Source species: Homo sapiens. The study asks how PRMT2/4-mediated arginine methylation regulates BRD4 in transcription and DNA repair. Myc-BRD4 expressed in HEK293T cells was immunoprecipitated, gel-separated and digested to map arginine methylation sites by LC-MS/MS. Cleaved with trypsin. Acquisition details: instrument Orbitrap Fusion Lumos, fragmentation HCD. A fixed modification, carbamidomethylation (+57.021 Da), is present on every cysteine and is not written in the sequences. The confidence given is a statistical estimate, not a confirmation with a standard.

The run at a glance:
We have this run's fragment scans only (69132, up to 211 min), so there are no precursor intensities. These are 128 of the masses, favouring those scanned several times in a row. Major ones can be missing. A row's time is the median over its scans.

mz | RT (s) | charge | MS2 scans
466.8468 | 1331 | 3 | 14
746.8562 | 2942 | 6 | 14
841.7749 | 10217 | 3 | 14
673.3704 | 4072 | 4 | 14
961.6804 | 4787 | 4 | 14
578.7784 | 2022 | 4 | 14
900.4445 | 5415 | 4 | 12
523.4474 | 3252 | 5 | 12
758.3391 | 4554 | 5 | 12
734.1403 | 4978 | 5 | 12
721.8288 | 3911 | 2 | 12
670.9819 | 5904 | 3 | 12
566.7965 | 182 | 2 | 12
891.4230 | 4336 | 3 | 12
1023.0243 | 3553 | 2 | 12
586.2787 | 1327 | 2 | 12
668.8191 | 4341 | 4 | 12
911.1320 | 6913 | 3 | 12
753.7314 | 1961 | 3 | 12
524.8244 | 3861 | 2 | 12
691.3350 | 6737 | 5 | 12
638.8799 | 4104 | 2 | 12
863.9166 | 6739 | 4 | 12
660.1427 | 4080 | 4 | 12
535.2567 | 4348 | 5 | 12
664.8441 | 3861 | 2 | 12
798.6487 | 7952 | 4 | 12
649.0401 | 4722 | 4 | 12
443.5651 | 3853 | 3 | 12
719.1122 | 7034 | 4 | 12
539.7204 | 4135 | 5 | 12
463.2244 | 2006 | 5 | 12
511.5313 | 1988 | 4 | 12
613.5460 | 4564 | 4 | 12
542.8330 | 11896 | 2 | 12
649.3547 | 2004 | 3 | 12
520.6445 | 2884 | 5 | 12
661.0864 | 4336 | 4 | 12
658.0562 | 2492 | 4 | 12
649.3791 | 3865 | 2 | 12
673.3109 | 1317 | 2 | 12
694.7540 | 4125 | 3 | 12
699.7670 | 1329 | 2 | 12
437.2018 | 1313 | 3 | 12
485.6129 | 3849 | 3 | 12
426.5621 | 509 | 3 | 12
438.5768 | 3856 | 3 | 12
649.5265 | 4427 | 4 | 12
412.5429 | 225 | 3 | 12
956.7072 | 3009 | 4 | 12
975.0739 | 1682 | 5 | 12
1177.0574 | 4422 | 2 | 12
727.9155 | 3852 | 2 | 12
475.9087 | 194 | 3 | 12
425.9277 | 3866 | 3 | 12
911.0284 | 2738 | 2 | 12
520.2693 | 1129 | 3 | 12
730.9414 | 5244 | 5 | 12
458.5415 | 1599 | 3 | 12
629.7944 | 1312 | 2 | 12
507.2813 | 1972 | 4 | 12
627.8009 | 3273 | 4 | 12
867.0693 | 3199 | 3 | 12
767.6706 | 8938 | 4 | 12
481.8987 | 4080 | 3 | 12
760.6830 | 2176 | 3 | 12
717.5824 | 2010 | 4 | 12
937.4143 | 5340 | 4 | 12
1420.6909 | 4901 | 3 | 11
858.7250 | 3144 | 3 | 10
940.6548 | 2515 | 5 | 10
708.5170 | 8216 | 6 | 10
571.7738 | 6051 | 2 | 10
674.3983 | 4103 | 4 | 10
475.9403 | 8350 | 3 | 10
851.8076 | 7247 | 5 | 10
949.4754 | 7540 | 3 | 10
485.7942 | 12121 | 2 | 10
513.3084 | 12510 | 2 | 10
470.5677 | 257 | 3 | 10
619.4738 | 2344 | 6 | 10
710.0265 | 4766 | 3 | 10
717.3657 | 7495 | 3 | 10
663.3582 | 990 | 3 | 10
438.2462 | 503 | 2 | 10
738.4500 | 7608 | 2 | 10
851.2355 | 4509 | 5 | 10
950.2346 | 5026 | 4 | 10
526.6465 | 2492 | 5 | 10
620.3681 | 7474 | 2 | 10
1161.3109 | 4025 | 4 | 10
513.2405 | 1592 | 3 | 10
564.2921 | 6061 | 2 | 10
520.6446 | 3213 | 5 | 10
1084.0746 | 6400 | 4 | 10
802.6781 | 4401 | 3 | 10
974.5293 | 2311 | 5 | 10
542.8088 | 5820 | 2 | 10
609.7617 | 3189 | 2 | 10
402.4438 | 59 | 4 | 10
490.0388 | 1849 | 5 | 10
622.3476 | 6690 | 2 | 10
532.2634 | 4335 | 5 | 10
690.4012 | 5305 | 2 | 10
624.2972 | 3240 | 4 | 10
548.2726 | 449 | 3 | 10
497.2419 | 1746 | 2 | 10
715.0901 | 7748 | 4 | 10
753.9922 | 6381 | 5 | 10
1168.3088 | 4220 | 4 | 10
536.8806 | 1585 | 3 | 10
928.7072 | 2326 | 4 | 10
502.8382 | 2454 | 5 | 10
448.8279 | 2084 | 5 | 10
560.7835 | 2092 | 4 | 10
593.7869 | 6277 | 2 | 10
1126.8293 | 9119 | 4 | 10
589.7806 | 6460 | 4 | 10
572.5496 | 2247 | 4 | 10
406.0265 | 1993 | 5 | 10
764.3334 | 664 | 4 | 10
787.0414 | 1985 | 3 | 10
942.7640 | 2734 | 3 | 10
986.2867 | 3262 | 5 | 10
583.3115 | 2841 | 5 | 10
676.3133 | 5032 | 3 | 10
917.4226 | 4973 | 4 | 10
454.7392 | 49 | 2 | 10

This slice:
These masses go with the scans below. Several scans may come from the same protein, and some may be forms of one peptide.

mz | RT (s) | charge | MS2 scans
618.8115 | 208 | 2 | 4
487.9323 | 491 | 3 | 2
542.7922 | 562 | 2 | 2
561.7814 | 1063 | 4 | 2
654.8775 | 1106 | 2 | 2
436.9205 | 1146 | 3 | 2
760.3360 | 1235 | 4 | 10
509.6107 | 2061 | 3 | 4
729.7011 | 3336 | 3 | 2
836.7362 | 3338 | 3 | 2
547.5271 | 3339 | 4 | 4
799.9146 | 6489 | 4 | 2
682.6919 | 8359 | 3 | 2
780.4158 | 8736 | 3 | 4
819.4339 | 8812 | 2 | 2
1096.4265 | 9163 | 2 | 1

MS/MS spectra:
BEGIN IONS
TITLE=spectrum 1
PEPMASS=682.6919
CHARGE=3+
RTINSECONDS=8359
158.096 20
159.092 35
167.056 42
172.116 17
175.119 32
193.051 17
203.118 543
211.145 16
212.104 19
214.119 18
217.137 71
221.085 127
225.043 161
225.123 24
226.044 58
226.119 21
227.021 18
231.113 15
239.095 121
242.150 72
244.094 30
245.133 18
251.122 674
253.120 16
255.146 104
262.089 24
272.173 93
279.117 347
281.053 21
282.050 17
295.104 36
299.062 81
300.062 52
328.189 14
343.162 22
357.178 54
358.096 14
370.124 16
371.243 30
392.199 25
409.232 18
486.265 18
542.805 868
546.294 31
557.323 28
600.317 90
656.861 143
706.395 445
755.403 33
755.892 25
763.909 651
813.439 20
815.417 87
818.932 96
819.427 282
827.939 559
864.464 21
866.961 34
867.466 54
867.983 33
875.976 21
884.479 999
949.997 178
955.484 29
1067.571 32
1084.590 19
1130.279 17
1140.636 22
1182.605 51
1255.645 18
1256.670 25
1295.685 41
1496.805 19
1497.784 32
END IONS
ID: FMLQDVLDLRGSNWVPR
Estimated probability: 99%
Alternative assignments: -
From: Eukaryotic translation initiation factor 4 gamma 1 (EIF4G1, Q04637)
Ion assignments:
m/z 175.119: y1
m/z 272.173: y2
m/z 371.243: y3
m/z 557.323: y4
m/z 815.417: y7
m/z 486.265: y8++
m/z 542.805: y9++
m/z 600.317: y10++
m/z 656.861: y11++
m/z 706.395: y12++
m/z 763.909: y13++
m/z 827.939: y14++
m/z 884.479: y15++
m/z 949.997: y16++
m/z 279.117: b2
m/z 392.199: b3
m/z 255.146: y2-NH3
m/z 1067.571: y9-NH3
m/z 1182.605: y10-NH3
m/z 1295.685: y11-NH3
m/z 755.403: y13-NH3++
m/z 818.932: y14-H2O++
m/z 819.427: y14-NH3++
m/z 875.976: y15-NH3++
m/z 251.122: a2
m/z 217.137: int ML-CO
m/z 242.150: int LQ
m/z 244.094: int QD
m/z 245.133: int ML
m/z 328.189: int DVL
m/z 343.162: int QDV
m/z 357.178: int LQD
m/z 159.092: imm W

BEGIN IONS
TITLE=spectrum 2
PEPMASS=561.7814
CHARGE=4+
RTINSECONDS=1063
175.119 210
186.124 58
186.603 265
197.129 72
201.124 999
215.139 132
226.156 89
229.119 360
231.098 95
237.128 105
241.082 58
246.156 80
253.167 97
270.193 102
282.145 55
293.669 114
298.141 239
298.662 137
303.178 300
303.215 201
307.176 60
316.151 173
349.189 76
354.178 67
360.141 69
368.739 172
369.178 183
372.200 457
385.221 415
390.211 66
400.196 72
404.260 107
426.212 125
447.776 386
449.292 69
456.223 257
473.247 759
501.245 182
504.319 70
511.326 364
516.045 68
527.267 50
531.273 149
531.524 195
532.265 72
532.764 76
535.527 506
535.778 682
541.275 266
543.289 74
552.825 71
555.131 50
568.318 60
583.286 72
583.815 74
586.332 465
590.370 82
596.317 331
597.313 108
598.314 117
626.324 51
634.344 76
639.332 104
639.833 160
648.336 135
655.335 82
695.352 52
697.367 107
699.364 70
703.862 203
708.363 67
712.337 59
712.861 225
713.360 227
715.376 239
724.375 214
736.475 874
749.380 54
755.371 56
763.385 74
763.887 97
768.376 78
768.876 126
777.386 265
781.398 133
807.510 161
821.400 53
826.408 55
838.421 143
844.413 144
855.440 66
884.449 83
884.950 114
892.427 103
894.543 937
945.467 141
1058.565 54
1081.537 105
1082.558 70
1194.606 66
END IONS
ID: not identified

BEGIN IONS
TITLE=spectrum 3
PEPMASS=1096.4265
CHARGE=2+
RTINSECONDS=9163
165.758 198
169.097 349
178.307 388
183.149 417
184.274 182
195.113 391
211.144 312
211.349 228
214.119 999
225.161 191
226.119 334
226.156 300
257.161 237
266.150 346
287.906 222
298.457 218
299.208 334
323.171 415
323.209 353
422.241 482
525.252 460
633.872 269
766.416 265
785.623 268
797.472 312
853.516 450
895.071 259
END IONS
ID: no reliable match

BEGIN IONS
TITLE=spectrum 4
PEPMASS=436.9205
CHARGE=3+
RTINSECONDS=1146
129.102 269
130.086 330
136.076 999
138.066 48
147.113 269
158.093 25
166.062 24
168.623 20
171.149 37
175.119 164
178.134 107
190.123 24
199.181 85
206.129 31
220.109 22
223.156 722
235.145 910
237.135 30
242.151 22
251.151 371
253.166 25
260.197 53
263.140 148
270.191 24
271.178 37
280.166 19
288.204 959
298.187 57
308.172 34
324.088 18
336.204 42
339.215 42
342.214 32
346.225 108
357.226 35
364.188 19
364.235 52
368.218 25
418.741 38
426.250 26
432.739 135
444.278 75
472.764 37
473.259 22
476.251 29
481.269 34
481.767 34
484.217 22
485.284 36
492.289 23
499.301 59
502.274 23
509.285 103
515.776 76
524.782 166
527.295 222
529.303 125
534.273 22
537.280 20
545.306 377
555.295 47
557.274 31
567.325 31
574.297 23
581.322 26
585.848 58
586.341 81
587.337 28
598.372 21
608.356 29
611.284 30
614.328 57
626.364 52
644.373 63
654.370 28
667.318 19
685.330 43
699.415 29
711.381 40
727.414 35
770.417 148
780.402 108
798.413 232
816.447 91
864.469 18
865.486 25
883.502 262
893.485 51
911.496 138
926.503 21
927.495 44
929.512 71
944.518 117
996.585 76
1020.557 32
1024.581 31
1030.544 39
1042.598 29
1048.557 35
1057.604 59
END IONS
ID: HLLPM[Oxidation]LQRQR with an M+1 precursor
Estimated probability: 30%
Alternative assignments: -
From: Beta-1,4-galactosyltransferase 5 (B4GALT5, O43286), if the peptide is right
Ion assignments:
m/z 175.119: y1
m/z 587.337: y4
m/z 944.518: y7
m/z 472.764: y7++
m/z 1057.604: y8
m/z 529.303: y8++
m/z 585.848: y9++
m/z 251.151: b2
m/z 364.235: b3
m/z 567.325: b9++
m/z 158.093: y1-NH3
m/z 927.495: y7-NH3
m/z 346.225: b3-H2O
m/z 223.156: a2

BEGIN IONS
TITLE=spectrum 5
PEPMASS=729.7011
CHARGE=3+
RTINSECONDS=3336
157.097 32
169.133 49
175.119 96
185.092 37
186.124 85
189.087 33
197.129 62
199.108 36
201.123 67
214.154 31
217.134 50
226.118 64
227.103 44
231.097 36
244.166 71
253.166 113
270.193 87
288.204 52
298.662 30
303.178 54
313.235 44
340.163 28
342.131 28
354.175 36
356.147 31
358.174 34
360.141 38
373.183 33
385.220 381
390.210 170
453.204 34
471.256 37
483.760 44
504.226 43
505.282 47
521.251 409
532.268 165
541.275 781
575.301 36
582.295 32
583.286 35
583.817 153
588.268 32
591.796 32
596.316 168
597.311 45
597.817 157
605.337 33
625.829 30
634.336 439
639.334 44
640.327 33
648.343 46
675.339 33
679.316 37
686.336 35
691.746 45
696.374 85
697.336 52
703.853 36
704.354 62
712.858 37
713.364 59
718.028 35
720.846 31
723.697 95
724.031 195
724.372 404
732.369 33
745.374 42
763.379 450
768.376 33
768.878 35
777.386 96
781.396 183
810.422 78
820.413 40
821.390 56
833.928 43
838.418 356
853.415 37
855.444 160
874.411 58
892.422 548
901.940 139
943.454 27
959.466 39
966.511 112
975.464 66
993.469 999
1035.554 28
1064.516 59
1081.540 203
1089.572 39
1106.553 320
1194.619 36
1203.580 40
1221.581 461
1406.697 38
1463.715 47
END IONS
ID: IRDPNQGGKDITEEIMSGAR
Estimated probability: 99%
Alternative assignments: -
From: Eukaryotic translation initiation factor 4 gamma 1 (EIF4G1, Q04637)
Ion assignments:
m/z 175.119: y1
m/z 303.178: y3
m/z 390.210: y4
m/z 521.251: y5
m/z 634.336: y6
m/z 763.379: y7
m/z 892.422: y8
m/z 993.469: y9
m/z 1106.553: y10
m/z 1221.581: y11
m/z 675.339: y12++
m/z 1406.697: y13
m/z 703.853: y13++
m/z 1463.715: y14
m/z 732.369: y14++
m/z 853.415: y16++
m/z 901.940: y17++
m/z 270.193: b2
m/z 385.220: b3
m/z 596.316: b5
m/z 298.662: b5++
m/z 724.372: b6
m/z 781.396: b7
m/z 838.418: b8
m/z 966.511: b9
m/z 483.760: b9++
m/z 1081.540: b10
m/z 541.275: b10++
m/z 1194.619: b11
m/z 597.817: b11++
m/z 648.343: b12++
m/z 712.858: b13++
m/z 777.386: b14++
m/z 833.928: b15++
m/z 373.183: y4-NH3
m/z 504.226: y5-NH3
m/z 745.374: y7-H2O
m/z 874.411: y8-H2O
m/z 975.464: y9-H2O
m/z 1203.580: y11-H2O
m/z 253.166: b2-NH3
m/z 354.175: b6-NH3++
m/z 820.413: b8-H2O
m/z 821.390: b8-NH3
m/z 1064.516: b10-NH3
m/z 532.268: b10-H2O++
m/z 639.334: b12-H2O++
m/z 704.354: b13-NH3++
m/z 768.376: b14-H2O++
m/z 810.422: a8
m/z 723.697: precursor-H2O+++
m/z 724.031: precursor-NH3+++
m/z 186.124: int GK
m/z 231.097: int TE
m/z 340.163: int PNQ
m/z 342.131: int TEE-H2O
m/z 358.174: int GGKD
m/z 360.141: int TEE
m/z 713.364: b13++ isotope
m/z 768.878: b14-H2O++ isotope

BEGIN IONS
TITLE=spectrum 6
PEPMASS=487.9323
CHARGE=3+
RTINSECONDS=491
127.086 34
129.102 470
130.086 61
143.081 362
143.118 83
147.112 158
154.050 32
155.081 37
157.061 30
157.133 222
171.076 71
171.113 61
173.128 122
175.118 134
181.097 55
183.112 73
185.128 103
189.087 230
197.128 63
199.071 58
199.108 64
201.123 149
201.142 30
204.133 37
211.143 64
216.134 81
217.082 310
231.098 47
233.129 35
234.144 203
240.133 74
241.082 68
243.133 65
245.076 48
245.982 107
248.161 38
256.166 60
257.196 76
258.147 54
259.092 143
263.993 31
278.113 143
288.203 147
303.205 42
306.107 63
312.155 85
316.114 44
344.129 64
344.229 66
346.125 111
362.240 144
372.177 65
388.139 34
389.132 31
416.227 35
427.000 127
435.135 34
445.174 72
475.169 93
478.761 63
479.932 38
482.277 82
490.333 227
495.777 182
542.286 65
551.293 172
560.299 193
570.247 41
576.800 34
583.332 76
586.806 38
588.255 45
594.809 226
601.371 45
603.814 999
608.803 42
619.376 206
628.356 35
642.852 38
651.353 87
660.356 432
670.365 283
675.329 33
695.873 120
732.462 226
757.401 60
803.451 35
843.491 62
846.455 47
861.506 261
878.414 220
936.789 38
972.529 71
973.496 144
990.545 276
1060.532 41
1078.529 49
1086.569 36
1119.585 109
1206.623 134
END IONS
ID: AALSEEELEKKSK
Estimated probability: 99%
Alternative assignments: -
From: Eukaryotic translation initiation factor 4 gamma 1 (EIF4G1, Q04637)
Ion assignments:
m/z 147.112: y1
m/z 234.144: y2
m/z 362.240: y3
m/z 490.333: y4
m/z 619.376: y5
m/z 732.462: y6
m/z 861.506: y7
m/z 990.545: y8
m/z 495.777: y8++
m/z 1119.585: y9
m/z 560.299: y9++
m/z 1206.623: y10
m/z 603.814: y10++
m/z 660.356: y11++
m/z 695.873: y12++
m/z 143.081: b2
m/z 256.166: b3
m/z 129.102: y1-H2O
m/z 130.086: y1-NH3
m/z 216.134: y2-H2O
m/z 344.229: y3-H2O
m/z 601.371: y5-H2O
m/z 843.491: y7-H2O
m/z 972.529: y8-H2O
m/z 551.293: y9-H2O++
m/z 594.809: y10-H2O++
m/z 651.353: y11-H2O++
m/z 157.133: int AL-CO
m/z 173.128: int LS-CO
m/z 183.112: int LS-H2O
m/z 185.128: int AL
m/z 189.087: int SE-CO
m/z 199.071: int SE-H2O
m/z 201.123: int LS
m/z 217.082: int SE
m/z 231.098: int EE-CO
m/z 240.133: int EK-H2O
m/z 241.082: int EE-H2O
m/z 243.133: int EL
m/z 257.196: int KK
m/z 258.147: int EK
m/z 259.092: int EE
m/z 346.125: int SEE
m/z 372.177: int EEL
m/z 475.169: int SEEE

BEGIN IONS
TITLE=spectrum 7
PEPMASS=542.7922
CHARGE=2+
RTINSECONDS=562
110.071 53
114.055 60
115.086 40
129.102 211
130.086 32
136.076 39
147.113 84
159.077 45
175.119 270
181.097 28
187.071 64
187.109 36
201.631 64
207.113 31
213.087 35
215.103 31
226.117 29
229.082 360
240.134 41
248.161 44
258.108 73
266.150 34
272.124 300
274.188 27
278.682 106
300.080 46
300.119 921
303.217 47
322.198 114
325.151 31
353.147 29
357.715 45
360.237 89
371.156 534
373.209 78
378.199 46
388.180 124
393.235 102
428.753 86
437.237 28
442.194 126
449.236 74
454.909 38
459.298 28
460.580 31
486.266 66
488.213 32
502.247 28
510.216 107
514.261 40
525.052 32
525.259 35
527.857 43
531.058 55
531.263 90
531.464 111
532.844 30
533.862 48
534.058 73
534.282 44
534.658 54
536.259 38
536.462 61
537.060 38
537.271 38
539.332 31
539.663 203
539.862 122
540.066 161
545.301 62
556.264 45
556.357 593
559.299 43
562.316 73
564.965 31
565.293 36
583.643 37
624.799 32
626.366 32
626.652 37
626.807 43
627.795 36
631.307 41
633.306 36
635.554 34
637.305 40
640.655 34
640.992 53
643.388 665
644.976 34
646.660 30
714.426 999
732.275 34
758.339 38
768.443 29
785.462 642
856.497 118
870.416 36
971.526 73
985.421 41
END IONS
ID: [Acetyl]-ADAAASPVGKR
Estimated probability: 99%
Alternative assignments: -
From: Lysine-specific demethylase 3B (KDM3B, Q7LBC6)
Ion assignments:
m/z 175.119: y1
m/z 303.217: y2
m/z 360.237: y3
m/z 556.357: y5
m/z 278.682: y5++
m/z 643.388: y6
m/z 322.198: y6++
m/z 714.426: y7
m/z 357.715: y7++
m/z 785.462: y8
m/z 393.235: y8++
m/z 856.497: y9
m/z 428.753: y9++
m/z 971.526: y10
m/z 486.266: y10++
m/z 114.055: b1
m/z 229.082: b2
m/z 300.119: b3
m/z 371.156: b4
m/z 442.194: b5
m/z 539.332: y5-NH3
m/z 626.366: y6-NH3
m/z 768.443: y8-NH3
m/z 353.147: b4-H2O
m/z 272.124: a3
m/z 534.282: precursor-NH3++
m/z 159.077: int AS
m/z 187.071: int DA
m/z 258.108: int DAA

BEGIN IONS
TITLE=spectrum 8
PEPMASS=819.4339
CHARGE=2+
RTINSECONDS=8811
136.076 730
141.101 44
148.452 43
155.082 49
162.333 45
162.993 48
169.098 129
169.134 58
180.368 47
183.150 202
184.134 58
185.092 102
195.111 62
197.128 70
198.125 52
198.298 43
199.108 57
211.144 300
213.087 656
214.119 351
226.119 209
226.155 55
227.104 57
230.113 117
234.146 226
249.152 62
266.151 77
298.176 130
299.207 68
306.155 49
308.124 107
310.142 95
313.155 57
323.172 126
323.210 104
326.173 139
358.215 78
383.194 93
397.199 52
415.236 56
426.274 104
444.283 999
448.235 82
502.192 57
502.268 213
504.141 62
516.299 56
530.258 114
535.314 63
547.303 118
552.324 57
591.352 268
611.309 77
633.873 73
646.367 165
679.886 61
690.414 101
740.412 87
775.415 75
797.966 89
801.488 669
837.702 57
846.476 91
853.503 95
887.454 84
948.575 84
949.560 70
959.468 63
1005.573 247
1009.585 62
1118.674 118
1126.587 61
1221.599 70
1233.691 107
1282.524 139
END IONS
ID: SGYPDIGFPLFPLSK
Estimated probability: 99%
Alternative assignments: -
From: (E3-independent) E2 ubiquitin-conjugating enzyme (UBE2O, Q9C0C9)
Ion assignments:
m/z 234.146: y2
m/z 444.283: y4
m/z 591.352: y5
m/z 801.488: y7
m/z 1005.573: y9
m/z 1118.674: y10
m/z 1233.691: y11
m/z 308.124: b3
m/z 426.274: y4-H2O
m/z 502.192: b5-H2O
m/z 298.176: int PLS
m/z 326.173: int PDI
m/z 358.215: int FPL
m/z 383.194: int PDIG
m/z 415.236: int IGFP
m/z 530.258: int PDIGF
m/z 136.076: imm Y

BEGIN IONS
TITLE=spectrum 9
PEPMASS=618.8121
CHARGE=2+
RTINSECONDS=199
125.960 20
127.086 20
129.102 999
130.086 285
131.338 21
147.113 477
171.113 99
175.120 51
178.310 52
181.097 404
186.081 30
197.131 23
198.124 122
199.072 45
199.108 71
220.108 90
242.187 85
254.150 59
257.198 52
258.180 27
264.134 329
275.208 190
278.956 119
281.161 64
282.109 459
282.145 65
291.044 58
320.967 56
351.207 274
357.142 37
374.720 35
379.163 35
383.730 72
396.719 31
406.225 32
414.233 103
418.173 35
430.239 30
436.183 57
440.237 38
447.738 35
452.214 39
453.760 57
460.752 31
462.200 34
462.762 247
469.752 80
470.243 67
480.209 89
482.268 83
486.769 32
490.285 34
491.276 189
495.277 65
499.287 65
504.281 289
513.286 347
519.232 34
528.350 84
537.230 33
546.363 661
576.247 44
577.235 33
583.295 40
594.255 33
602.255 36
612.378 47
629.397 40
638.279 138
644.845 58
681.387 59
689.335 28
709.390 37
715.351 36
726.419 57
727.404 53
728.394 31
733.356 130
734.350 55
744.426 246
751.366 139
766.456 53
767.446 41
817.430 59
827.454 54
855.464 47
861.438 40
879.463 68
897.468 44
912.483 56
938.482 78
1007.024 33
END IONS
ID: unidentified

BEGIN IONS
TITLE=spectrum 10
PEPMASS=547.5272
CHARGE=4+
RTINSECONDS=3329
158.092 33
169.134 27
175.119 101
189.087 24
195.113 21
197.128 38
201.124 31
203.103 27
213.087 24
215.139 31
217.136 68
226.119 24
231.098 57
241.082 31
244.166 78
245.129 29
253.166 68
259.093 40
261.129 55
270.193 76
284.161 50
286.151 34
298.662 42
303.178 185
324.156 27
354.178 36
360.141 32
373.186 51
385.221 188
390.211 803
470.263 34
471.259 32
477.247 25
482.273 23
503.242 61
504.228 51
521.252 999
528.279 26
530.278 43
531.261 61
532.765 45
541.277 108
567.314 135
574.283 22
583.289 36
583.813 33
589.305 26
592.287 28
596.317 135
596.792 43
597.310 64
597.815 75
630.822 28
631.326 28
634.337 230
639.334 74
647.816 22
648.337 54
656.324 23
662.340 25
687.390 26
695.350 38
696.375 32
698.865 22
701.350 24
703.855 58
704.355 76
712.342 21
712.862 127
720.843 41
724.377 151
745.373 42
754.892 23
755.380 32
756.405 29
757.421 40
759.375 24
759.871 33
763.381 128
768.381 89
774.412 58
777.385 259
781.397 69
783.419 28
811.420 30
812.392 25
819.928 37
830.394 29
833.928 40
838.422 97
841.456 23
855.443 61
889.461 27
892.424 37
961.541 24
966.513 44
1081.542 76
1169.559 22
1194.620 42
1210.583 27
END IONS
The same neutral mass as scan 5, in a different charge state and at about the same time. Recurring here: scan 5's y1, y3, y4, y5, y6, y7, y8 and y13++.
ID: IRDPNQGGKDITEEIMSGAR
Estimated probability: 99%
Alternative assignments: -
From: Eukaryotic translation initiation factor 4 gamma 1 (EIF4G1, Q04637)
Ion assignments:
m/z 175.119: y1
m/z 303.178: y3
m/z 390.211: y4
m/z 521.252: y5
m/z 261.129: y5++
m/z 634.337: y6
m/z 763.381: y7
m/z 892.424: y8
m/z 703.855: y13++
m/z 531.261: y15+++
m/z 270.193: b2
m/z 385.221: b3
m/z 482.273: b4
m/z 596.317: b5
m/z 298.662: b5++
m/z 724.377: b6
m/z 781.397: b7
m/z 838.422: b8
m/z 966.513: b9
m/z 1081.542: b10
m/z 541.277: b10++
m/z 1194.620: b11
m/z 597.815: b11++
m/z 648.337: b12++
m/z 712.862: b13++
m/z 777.385: b14++
m/z 833.928: b15++
m/z 158.092: y1-NH3
m/z 286.151: y3-NH3
m/z 373.186: y4-NH3
m/z 503.242: y5-H2O
m/z 504.228: y5-NH3
m/z 745.373: y7-H2O
m/z 253.166: b2-NH3
m/z 354.178: b6-NH3++
m/z 532.765: b10-NH3++
m/z 589.305: b11-NH3++
m/z 639.334: b12-H2O++
m/z 704.355: b13-NH3++
m/z 768.381: b14-H2O++
m/z 197.128: int IT-H2O
m/z 203.103: int TE-CO
m/z 213.087: int DP
m/z 215.139: int IT
m/z 231.098: int TE
m/z 241.082: int EE-H2O
m/z 259.093: int EE
m/z 360.141: int TEE
Likely co-fragmented peptide: RKADTTTPTTIDPIHEPPSLPPEPK (5+), giving y2 244.166, y4 470.263, y5 567.314, b7 774.412, y9 961.541

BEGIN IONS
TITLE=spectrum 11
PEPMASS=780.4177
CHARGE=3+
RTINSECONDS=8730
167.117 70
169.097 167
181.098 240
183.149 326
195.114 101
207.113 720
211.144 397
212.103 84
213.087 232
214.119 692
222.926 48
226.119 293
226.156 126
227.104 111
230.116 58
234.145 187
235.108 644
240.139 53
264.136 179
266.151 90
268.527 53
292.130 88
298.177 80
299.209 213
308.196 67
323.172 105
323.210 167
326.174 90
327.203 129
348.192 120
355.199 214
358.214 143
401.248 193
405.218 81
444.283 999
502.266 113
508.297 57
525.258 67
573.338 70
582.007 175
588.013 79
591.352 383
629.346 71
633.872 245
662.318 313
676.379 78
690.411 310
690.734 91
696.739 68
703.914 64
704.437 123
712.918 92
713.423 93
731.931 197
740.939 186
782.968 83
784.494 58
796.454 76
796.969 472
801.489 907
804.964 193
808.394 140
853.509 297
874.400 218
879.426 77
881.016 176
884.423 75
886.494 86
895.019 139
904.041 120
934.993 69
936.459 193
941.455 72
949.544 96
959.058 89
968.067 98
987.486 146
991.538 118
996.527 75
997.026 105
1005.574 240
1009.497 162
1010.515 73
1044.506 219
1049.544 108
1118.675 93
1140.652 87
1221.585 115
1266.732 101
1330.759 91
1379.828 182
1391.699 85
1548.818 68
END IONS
Compared with scan 8, the neutral mass is about 701.38 Da heavier. Shared peaks include scan 8's y2, y4, y5, y7, y9 and y10. Shifted by that mass: that scan's b3 to 1009.497 (b9 here).
ID: SFLPEKSGYPDIGFPLFPLSK
Estimated probability: 99%
Alternative assignments: -
From: (E3-independent) E2 ubiquitin-conjugating enzyme (UBE2O, Q9C0C9)
Ion assignments:
m/z 234.145: y2
m/z 444.283: y4
m/z 591.352: y5
m/z 704.437: y6
m/z 801.489: y7
m/z 401.248: y7++
m/z 1005.574: y9
m/z 1118.675: y10
m/z 1330.759: y12
m/z 996.527: y18++
m/z 235.108: b2
m/z 348.192: b3
m/z 1009.497: b9
m/z 1221.585: b11
m/z 1391.699: b13
m/z 997.026: b18++
m/z 573.338: y5-H2O
m/z 207.113: a2
m/z 298.177: int PLS
m/z 326.174: int PDI
m/z 355.199: int PEK
m/z 358.214: int FLP
m/z 662.318: int PEKSGY

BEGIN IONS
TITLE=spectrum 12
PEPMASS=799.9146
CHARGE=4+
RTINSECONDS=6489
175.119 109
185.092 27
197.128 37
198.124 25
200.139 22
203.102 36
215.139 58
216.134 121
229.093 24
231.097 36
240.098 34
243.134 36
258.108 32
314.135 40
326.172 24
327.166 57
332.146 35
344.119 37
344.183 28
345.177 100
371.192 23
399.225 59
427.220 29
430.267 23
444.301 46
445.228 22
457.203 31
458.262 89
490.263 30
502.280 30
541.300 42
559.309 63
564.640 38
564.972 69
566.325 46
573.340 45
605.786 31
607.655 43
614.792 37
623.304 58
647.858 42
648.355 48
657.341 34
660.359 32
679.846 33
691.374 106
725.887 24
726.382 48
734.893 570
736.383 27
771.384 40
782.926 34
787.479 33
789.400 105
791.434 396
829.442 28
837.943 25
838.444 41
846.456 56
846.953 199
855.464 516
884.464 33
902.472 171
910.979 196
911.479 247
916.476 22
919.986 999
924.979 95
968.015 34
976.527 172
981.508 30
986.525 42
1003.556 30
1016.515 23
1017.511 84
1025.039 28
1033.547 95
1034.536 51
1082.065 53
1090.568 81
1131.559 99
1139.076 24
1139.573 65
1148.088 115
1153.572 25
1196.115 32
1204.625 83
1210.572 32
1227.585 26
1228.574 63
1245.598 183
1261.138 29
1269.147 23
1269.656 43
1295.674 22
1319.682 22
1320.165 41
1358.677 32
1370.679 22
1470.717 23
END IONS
ID: SKELTTEIDNNIEQISSYKSEITELRR
Estimated probability: 99%
Alternative assignments: -
From: Keratin, type I cytoskeletal 10 (KRT10, P13645) (or a close relative), a common contaminant
Ion assignments:
m/z 175.119: y1
m/z 444.301: y3
m/z 573.340: y4
m/z 787.479: y6
m/z 1003.556: y8
m/z 502.280: y8++
m/z 566.325: y9++
m/z 647.858: y10++
m/z 691.374: y11++
m/z 734.893: y12++
m/z 490.263: y12+++
m/z 791.434: y13++
m/z 855.464: y14++
m/z 919.986: y15++
m/z 976.527: y16++
m/z 1033.547: y17++
m/z 1090.568: y18++
m/z 1148.088: y19++
m/z 1204.625: y20++
m/z 1269.147: y21++
m/z 1319.682: y22++
m/z 216.134: b2
m/z 345.177: b3
m/z 458.262: b4
m/z 559.309: b5
m/z 660.359: b6
m/z 789.400: b7
m/z 1017.511: b9
m/z 1131.559: b10
m/z 1245.598: b11
m/z 623.304: b11++
m/z 1358.677: b12
m/z 679.846: b12++
m/z 986.525: y8-NH3
m/z 725.887: y12-H2O++
m/z 726.382: y12-NH3++
m/z 782.926: y13-NH3++
m/z 846.456: y14-H2O++
m/z 846.953: y14-NH3++
m/z 910.979: y15-H2O++
m/z 911.479: y15-NH3++
m/z 968.015: y16-NH3++
m/z 1025.039: y17-NH3++
m/z 1082.065: y18-NH3++
m/z 1139.076: y19-H2O++
m/z 1139.573: y19-NH3++
m/z 1196.115: y20-NH3++
m/z 198.124: b2-H2O
m/z 327.166: b3-H2O
m/z 541.300: b5-H2O
m/z 771.384: b7-H2O
m/z 884.464: b8-H2O
m/z 1227.585: b11-H2O
m/z 1228.574: b11-NH3
m/z 614.792: b11-NH3++
m/z 430.267: a4
m/z 185.092: int TT-H2O
m/z 197.128: int LT-H2O
m/z 203.102: int TT
m/z 215.139: int LT
m/z 229.093: int NN
m/z 231.097: int TE
m/z 240.098: int EQ-H2O
m/z 243.134: int EL
m/z 258.108: int EQ
m/z 314.135: int TTE-H2O
m/z 326.172: int ELT-H2O
m/z 332.146: int TTE
m/z 344.119: int DNN
m/z 344.183: int ELT
m/z 371.192: int IEQ
m/z 445.228: int ELTT
m/z 457.203: int IDNN
m/z 648.355: y10++ isotope
m/z 1269.656: y21++ isotope

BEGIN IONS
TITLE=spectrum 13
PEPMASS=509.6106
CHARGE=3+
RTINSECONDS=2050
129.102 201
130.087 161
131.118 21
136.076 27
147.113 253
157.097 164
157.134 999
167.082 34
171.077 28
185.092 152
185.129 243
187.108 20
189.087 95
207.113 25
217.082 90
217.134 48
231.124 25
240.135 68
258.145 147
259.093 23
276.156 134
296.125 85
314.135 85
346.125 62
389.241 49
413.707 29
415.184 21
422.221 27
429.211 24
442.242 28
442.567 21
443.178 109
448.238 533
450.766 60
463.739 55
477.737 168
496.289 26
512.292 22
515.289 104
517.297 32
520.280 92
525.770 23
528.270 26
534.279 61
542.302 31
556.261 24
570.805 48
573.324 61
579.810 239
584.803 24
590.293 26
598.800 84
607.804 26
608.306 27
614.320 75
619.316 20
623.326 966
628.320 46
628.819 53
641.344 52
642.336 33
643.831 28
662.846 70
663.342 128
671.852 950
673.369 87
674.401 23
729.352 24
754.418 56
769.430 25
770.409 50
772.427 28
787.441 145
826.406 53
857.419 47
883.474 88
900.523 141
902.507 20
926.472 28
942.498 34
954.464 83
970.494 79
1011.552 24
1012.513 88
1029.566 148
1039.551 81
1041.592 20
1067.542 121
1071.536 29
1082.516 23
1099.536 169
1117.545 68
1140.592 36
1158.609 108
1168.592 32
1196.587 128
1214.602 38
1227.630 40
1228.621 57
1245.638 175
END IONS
ID: ALPSEELNRQLEK
Estimated probability: 99%
Alternative assignments: -
From: Eukaryotic translation initiation factor 4 gamma 1 (EIF4G1, Q04637)
Ion assignments:
m/z 147.113: y1
m/z 276.156: y2
m/z 389.241: y3
m/z 517.297: y4
m/z 787.441: y6
m/z 900.523: y7
m/z 450.766: y7++
m/z 1029.566: y8
m/z 515.289: y8++
m/z 1158.609: y9
m/z 579.810: y9++
m/z 1245.638: y10
m/z 623.326: y10++
m/z 671.852: y11++
m/z 448.238: y11+++
m/z 185.129: b2
m/z 129.102: y1-H2O
m/z 130.087: y1-NH3
m/z 258.145: y2-H2O
m/z 769.430: y6-H2O
m/z 770.409: y6-NH3
m/z 1011.552: y8-H2O
m/z 1140.592: y9-H2O
m/z 570.805: y9-H2O++
m/z 1227.630: y10-H2O
m/z 1228.621: y10-NH3
m/z 614.320: y10-H2O++
m/z 662.846: y11-H2O++
m/z 663.342: y11-NH3++
m/z 157.134: a2
m/z 157.097: int PS-CO
m/z 167.082: int PS-H2O
m/z 185.092: int PS
m/z 189.087: int SE-CO
m/z 217.082: int SE
m/z 259.093: int EE
m/z 296.125: int PSE-H2O
m/z 314.135: int PSE
m/z 346.125: int SEE
m/z 443.178: int PSEE
m/z 512.292: int LNRQ
m/z 556.261: int PSEEL

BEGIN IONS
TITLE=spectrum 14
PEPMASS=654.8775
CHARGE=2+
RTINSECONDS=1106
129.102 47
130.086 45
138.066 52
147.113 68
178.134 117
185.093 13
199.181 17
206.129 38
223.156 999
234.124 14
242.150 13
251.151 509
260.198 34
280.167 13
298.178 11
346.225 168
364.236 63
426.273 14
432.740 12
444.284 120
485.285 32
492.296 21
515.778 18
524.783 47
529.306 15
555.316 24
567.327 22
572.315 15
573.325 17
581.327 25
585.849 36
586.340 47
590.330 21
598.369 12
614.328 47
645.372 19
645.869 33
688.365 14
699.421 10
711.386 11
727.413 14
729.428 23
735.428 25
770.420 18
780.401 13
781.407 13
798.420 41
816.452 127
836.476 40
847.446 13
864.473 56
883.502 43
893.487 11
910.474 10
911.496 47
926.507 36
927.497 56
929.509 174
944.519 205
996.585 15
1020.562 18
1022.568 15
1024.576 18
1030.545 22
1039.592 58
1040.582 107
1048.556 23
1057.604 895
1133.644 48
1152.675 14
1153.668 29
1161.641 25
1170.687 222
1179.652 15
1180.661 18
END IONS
ID: HLLPM[Oxidation]LQRQR with an M+1 precursor
Estimated probability: 70%
Alternative assignments: -
From: Beta-1,4-galactosyltransferase 5 (B4GALT5, O43286), if the peptide is right
Ion assignments:
m/z 847.446: y6
m/z 944.519: y7
m/z 1057.604: y8
m/z 529.306: y8++
m/z 1170.687: y9
m/z 585.849: y9++
m/z 251.151: b2
m/z 364.236: b3
m/z 1133.644: b9
m/z 567.327: b9++
m/z 927.497: y7-NH3
m/z 1040.582: y8-NH3
m/z 1153.668: y9-NH3
m/z 346.225: b3-H2O
m/z 223.156: a2
m/z 645.372: precursor-H2O++
m/z 645.869: precursor-NH3++
m/z 242.150: int LQ

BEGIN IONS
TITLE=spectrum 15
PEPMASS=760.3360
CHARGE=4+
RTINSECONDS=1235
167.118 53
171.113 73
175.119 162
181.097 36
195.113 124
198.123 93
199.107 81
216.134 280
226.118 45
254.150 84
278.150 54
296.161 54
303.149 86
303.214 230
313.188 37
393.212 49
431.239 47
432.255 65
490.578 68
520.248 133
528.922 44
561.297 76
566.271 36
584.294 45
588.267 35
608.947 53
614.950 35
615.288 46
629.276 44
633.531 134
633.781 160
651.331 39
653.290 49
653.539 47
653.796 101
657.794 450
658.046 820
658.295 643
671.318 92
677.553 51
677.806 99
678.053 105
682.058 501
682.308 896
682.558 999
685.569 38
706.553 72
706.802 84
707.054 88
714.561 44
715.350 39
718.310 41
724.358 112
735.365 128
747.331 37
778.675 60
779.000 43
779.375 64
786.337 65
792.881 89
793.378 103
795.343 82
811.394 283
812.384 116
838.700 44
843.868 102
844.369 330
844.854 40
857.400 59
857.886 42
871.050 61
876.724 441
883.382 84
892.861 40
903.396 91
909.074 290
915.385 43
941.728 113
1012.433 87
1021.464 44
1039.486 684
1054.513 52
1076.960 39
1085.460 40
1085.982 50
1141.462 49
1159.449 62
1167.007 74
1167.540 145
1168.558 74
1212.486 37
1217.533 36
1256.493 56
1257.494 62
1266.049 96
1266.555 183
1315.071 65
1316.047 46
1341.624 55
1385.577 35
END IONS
ID: no confident match

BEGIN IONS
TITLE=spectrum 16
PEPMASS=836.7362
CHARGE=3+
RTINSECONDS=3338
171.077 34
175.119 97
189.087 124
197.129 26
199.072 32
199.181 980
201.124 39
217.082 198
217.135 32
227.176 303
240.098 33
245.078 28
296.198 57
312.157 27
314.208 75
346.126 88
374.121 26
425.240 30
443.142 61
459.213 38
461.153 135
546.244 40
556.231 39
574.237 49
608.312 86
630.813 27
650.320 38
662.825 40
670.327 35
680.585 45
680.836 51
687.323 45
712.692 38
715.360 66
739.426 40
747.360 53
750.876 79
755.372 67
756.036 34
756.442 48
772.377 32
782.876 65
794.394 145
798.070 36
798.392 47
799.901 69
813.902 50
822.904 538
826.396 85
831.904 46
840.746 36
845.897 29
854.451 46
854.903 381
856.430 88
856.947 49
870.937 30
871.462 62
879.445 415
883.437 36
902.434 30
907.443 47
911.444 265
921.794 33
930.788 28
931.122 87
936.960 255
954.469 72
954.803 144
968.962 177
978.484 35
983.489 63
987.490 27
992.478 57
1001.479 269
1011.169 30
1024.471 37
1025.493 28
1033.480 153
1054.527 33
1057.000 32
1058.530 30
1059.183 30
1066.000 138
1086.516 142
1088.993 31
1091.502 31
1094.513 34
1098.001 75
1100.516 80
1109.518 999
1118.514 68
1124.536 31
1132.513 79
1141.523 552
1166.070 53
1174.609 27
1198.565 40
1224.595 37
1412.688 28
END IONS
ID: no peptide assigned

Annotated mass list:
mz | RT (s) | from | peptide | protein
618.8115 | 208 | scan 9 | unknown | -
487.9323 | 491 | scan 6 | AALSEEELEKKSK | EIF4G1
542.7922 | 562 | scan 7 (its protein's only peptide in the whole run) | [Acetyl]-ADAAASPVGKR | KDM3B (rests on one peptide)
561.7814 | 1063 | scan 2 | unknown | -
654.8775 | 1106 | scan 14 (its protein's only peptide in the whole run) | HLLPM[Oxidation]LQRQR with an M+1 precursor (uncertain) | B4GALT5, if the peptide is right (rests on one peptide)
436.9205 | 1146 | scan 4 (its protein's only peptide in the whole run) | HLLPM[Oxidation]LQRQR with an M+1 precursor (only a guess) | B4GALT5, if the peptide is right (rests on one peptide)
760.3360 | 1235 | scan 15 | unknown | -
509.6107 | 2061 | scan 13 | ALPSEELNRQLEK | EIF4G1
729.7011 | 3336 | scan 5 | IRDPNQGGKDITEEIMSGAR | EIF4G1
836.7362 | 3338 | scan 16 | unknown | -
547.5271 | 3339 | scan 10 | IRDPNQGGKDITEEIMSGAR | EIF4G1
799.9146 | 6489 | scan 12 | SKELTTEIDNNIEQISSYKSEITELRR | KRT10 (or a close relative), a contaminant
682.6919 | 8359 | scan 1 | FMLQDVLDLRGSNWVPR | EIF4G1
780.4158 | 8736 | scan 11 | SFLPEKSGYPDIGFPLFPLSK | UBE2O
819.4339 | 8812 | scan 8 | SGYPDIGFPLFPLSK | UBE2O
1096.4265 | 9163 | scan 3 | unknown | -

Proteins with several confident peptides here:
- Scans 1, 5, 6, 10 and 13: 4 peptides of Eukaryotic translation initiation factor 4 gamma 1 (EIF4G1, Q04637). These scans cover residues 182-201, 977-993, 1235-1247 and 1437-1449 of its 1599 residues.
- Scans 8 and 11: 2 peptides of (E3-independent) E2 ubiquitin-conjugating enzyme (UBE2O, Q9C0C9). These scans cover residues 1243-1263 of its 1292 residues.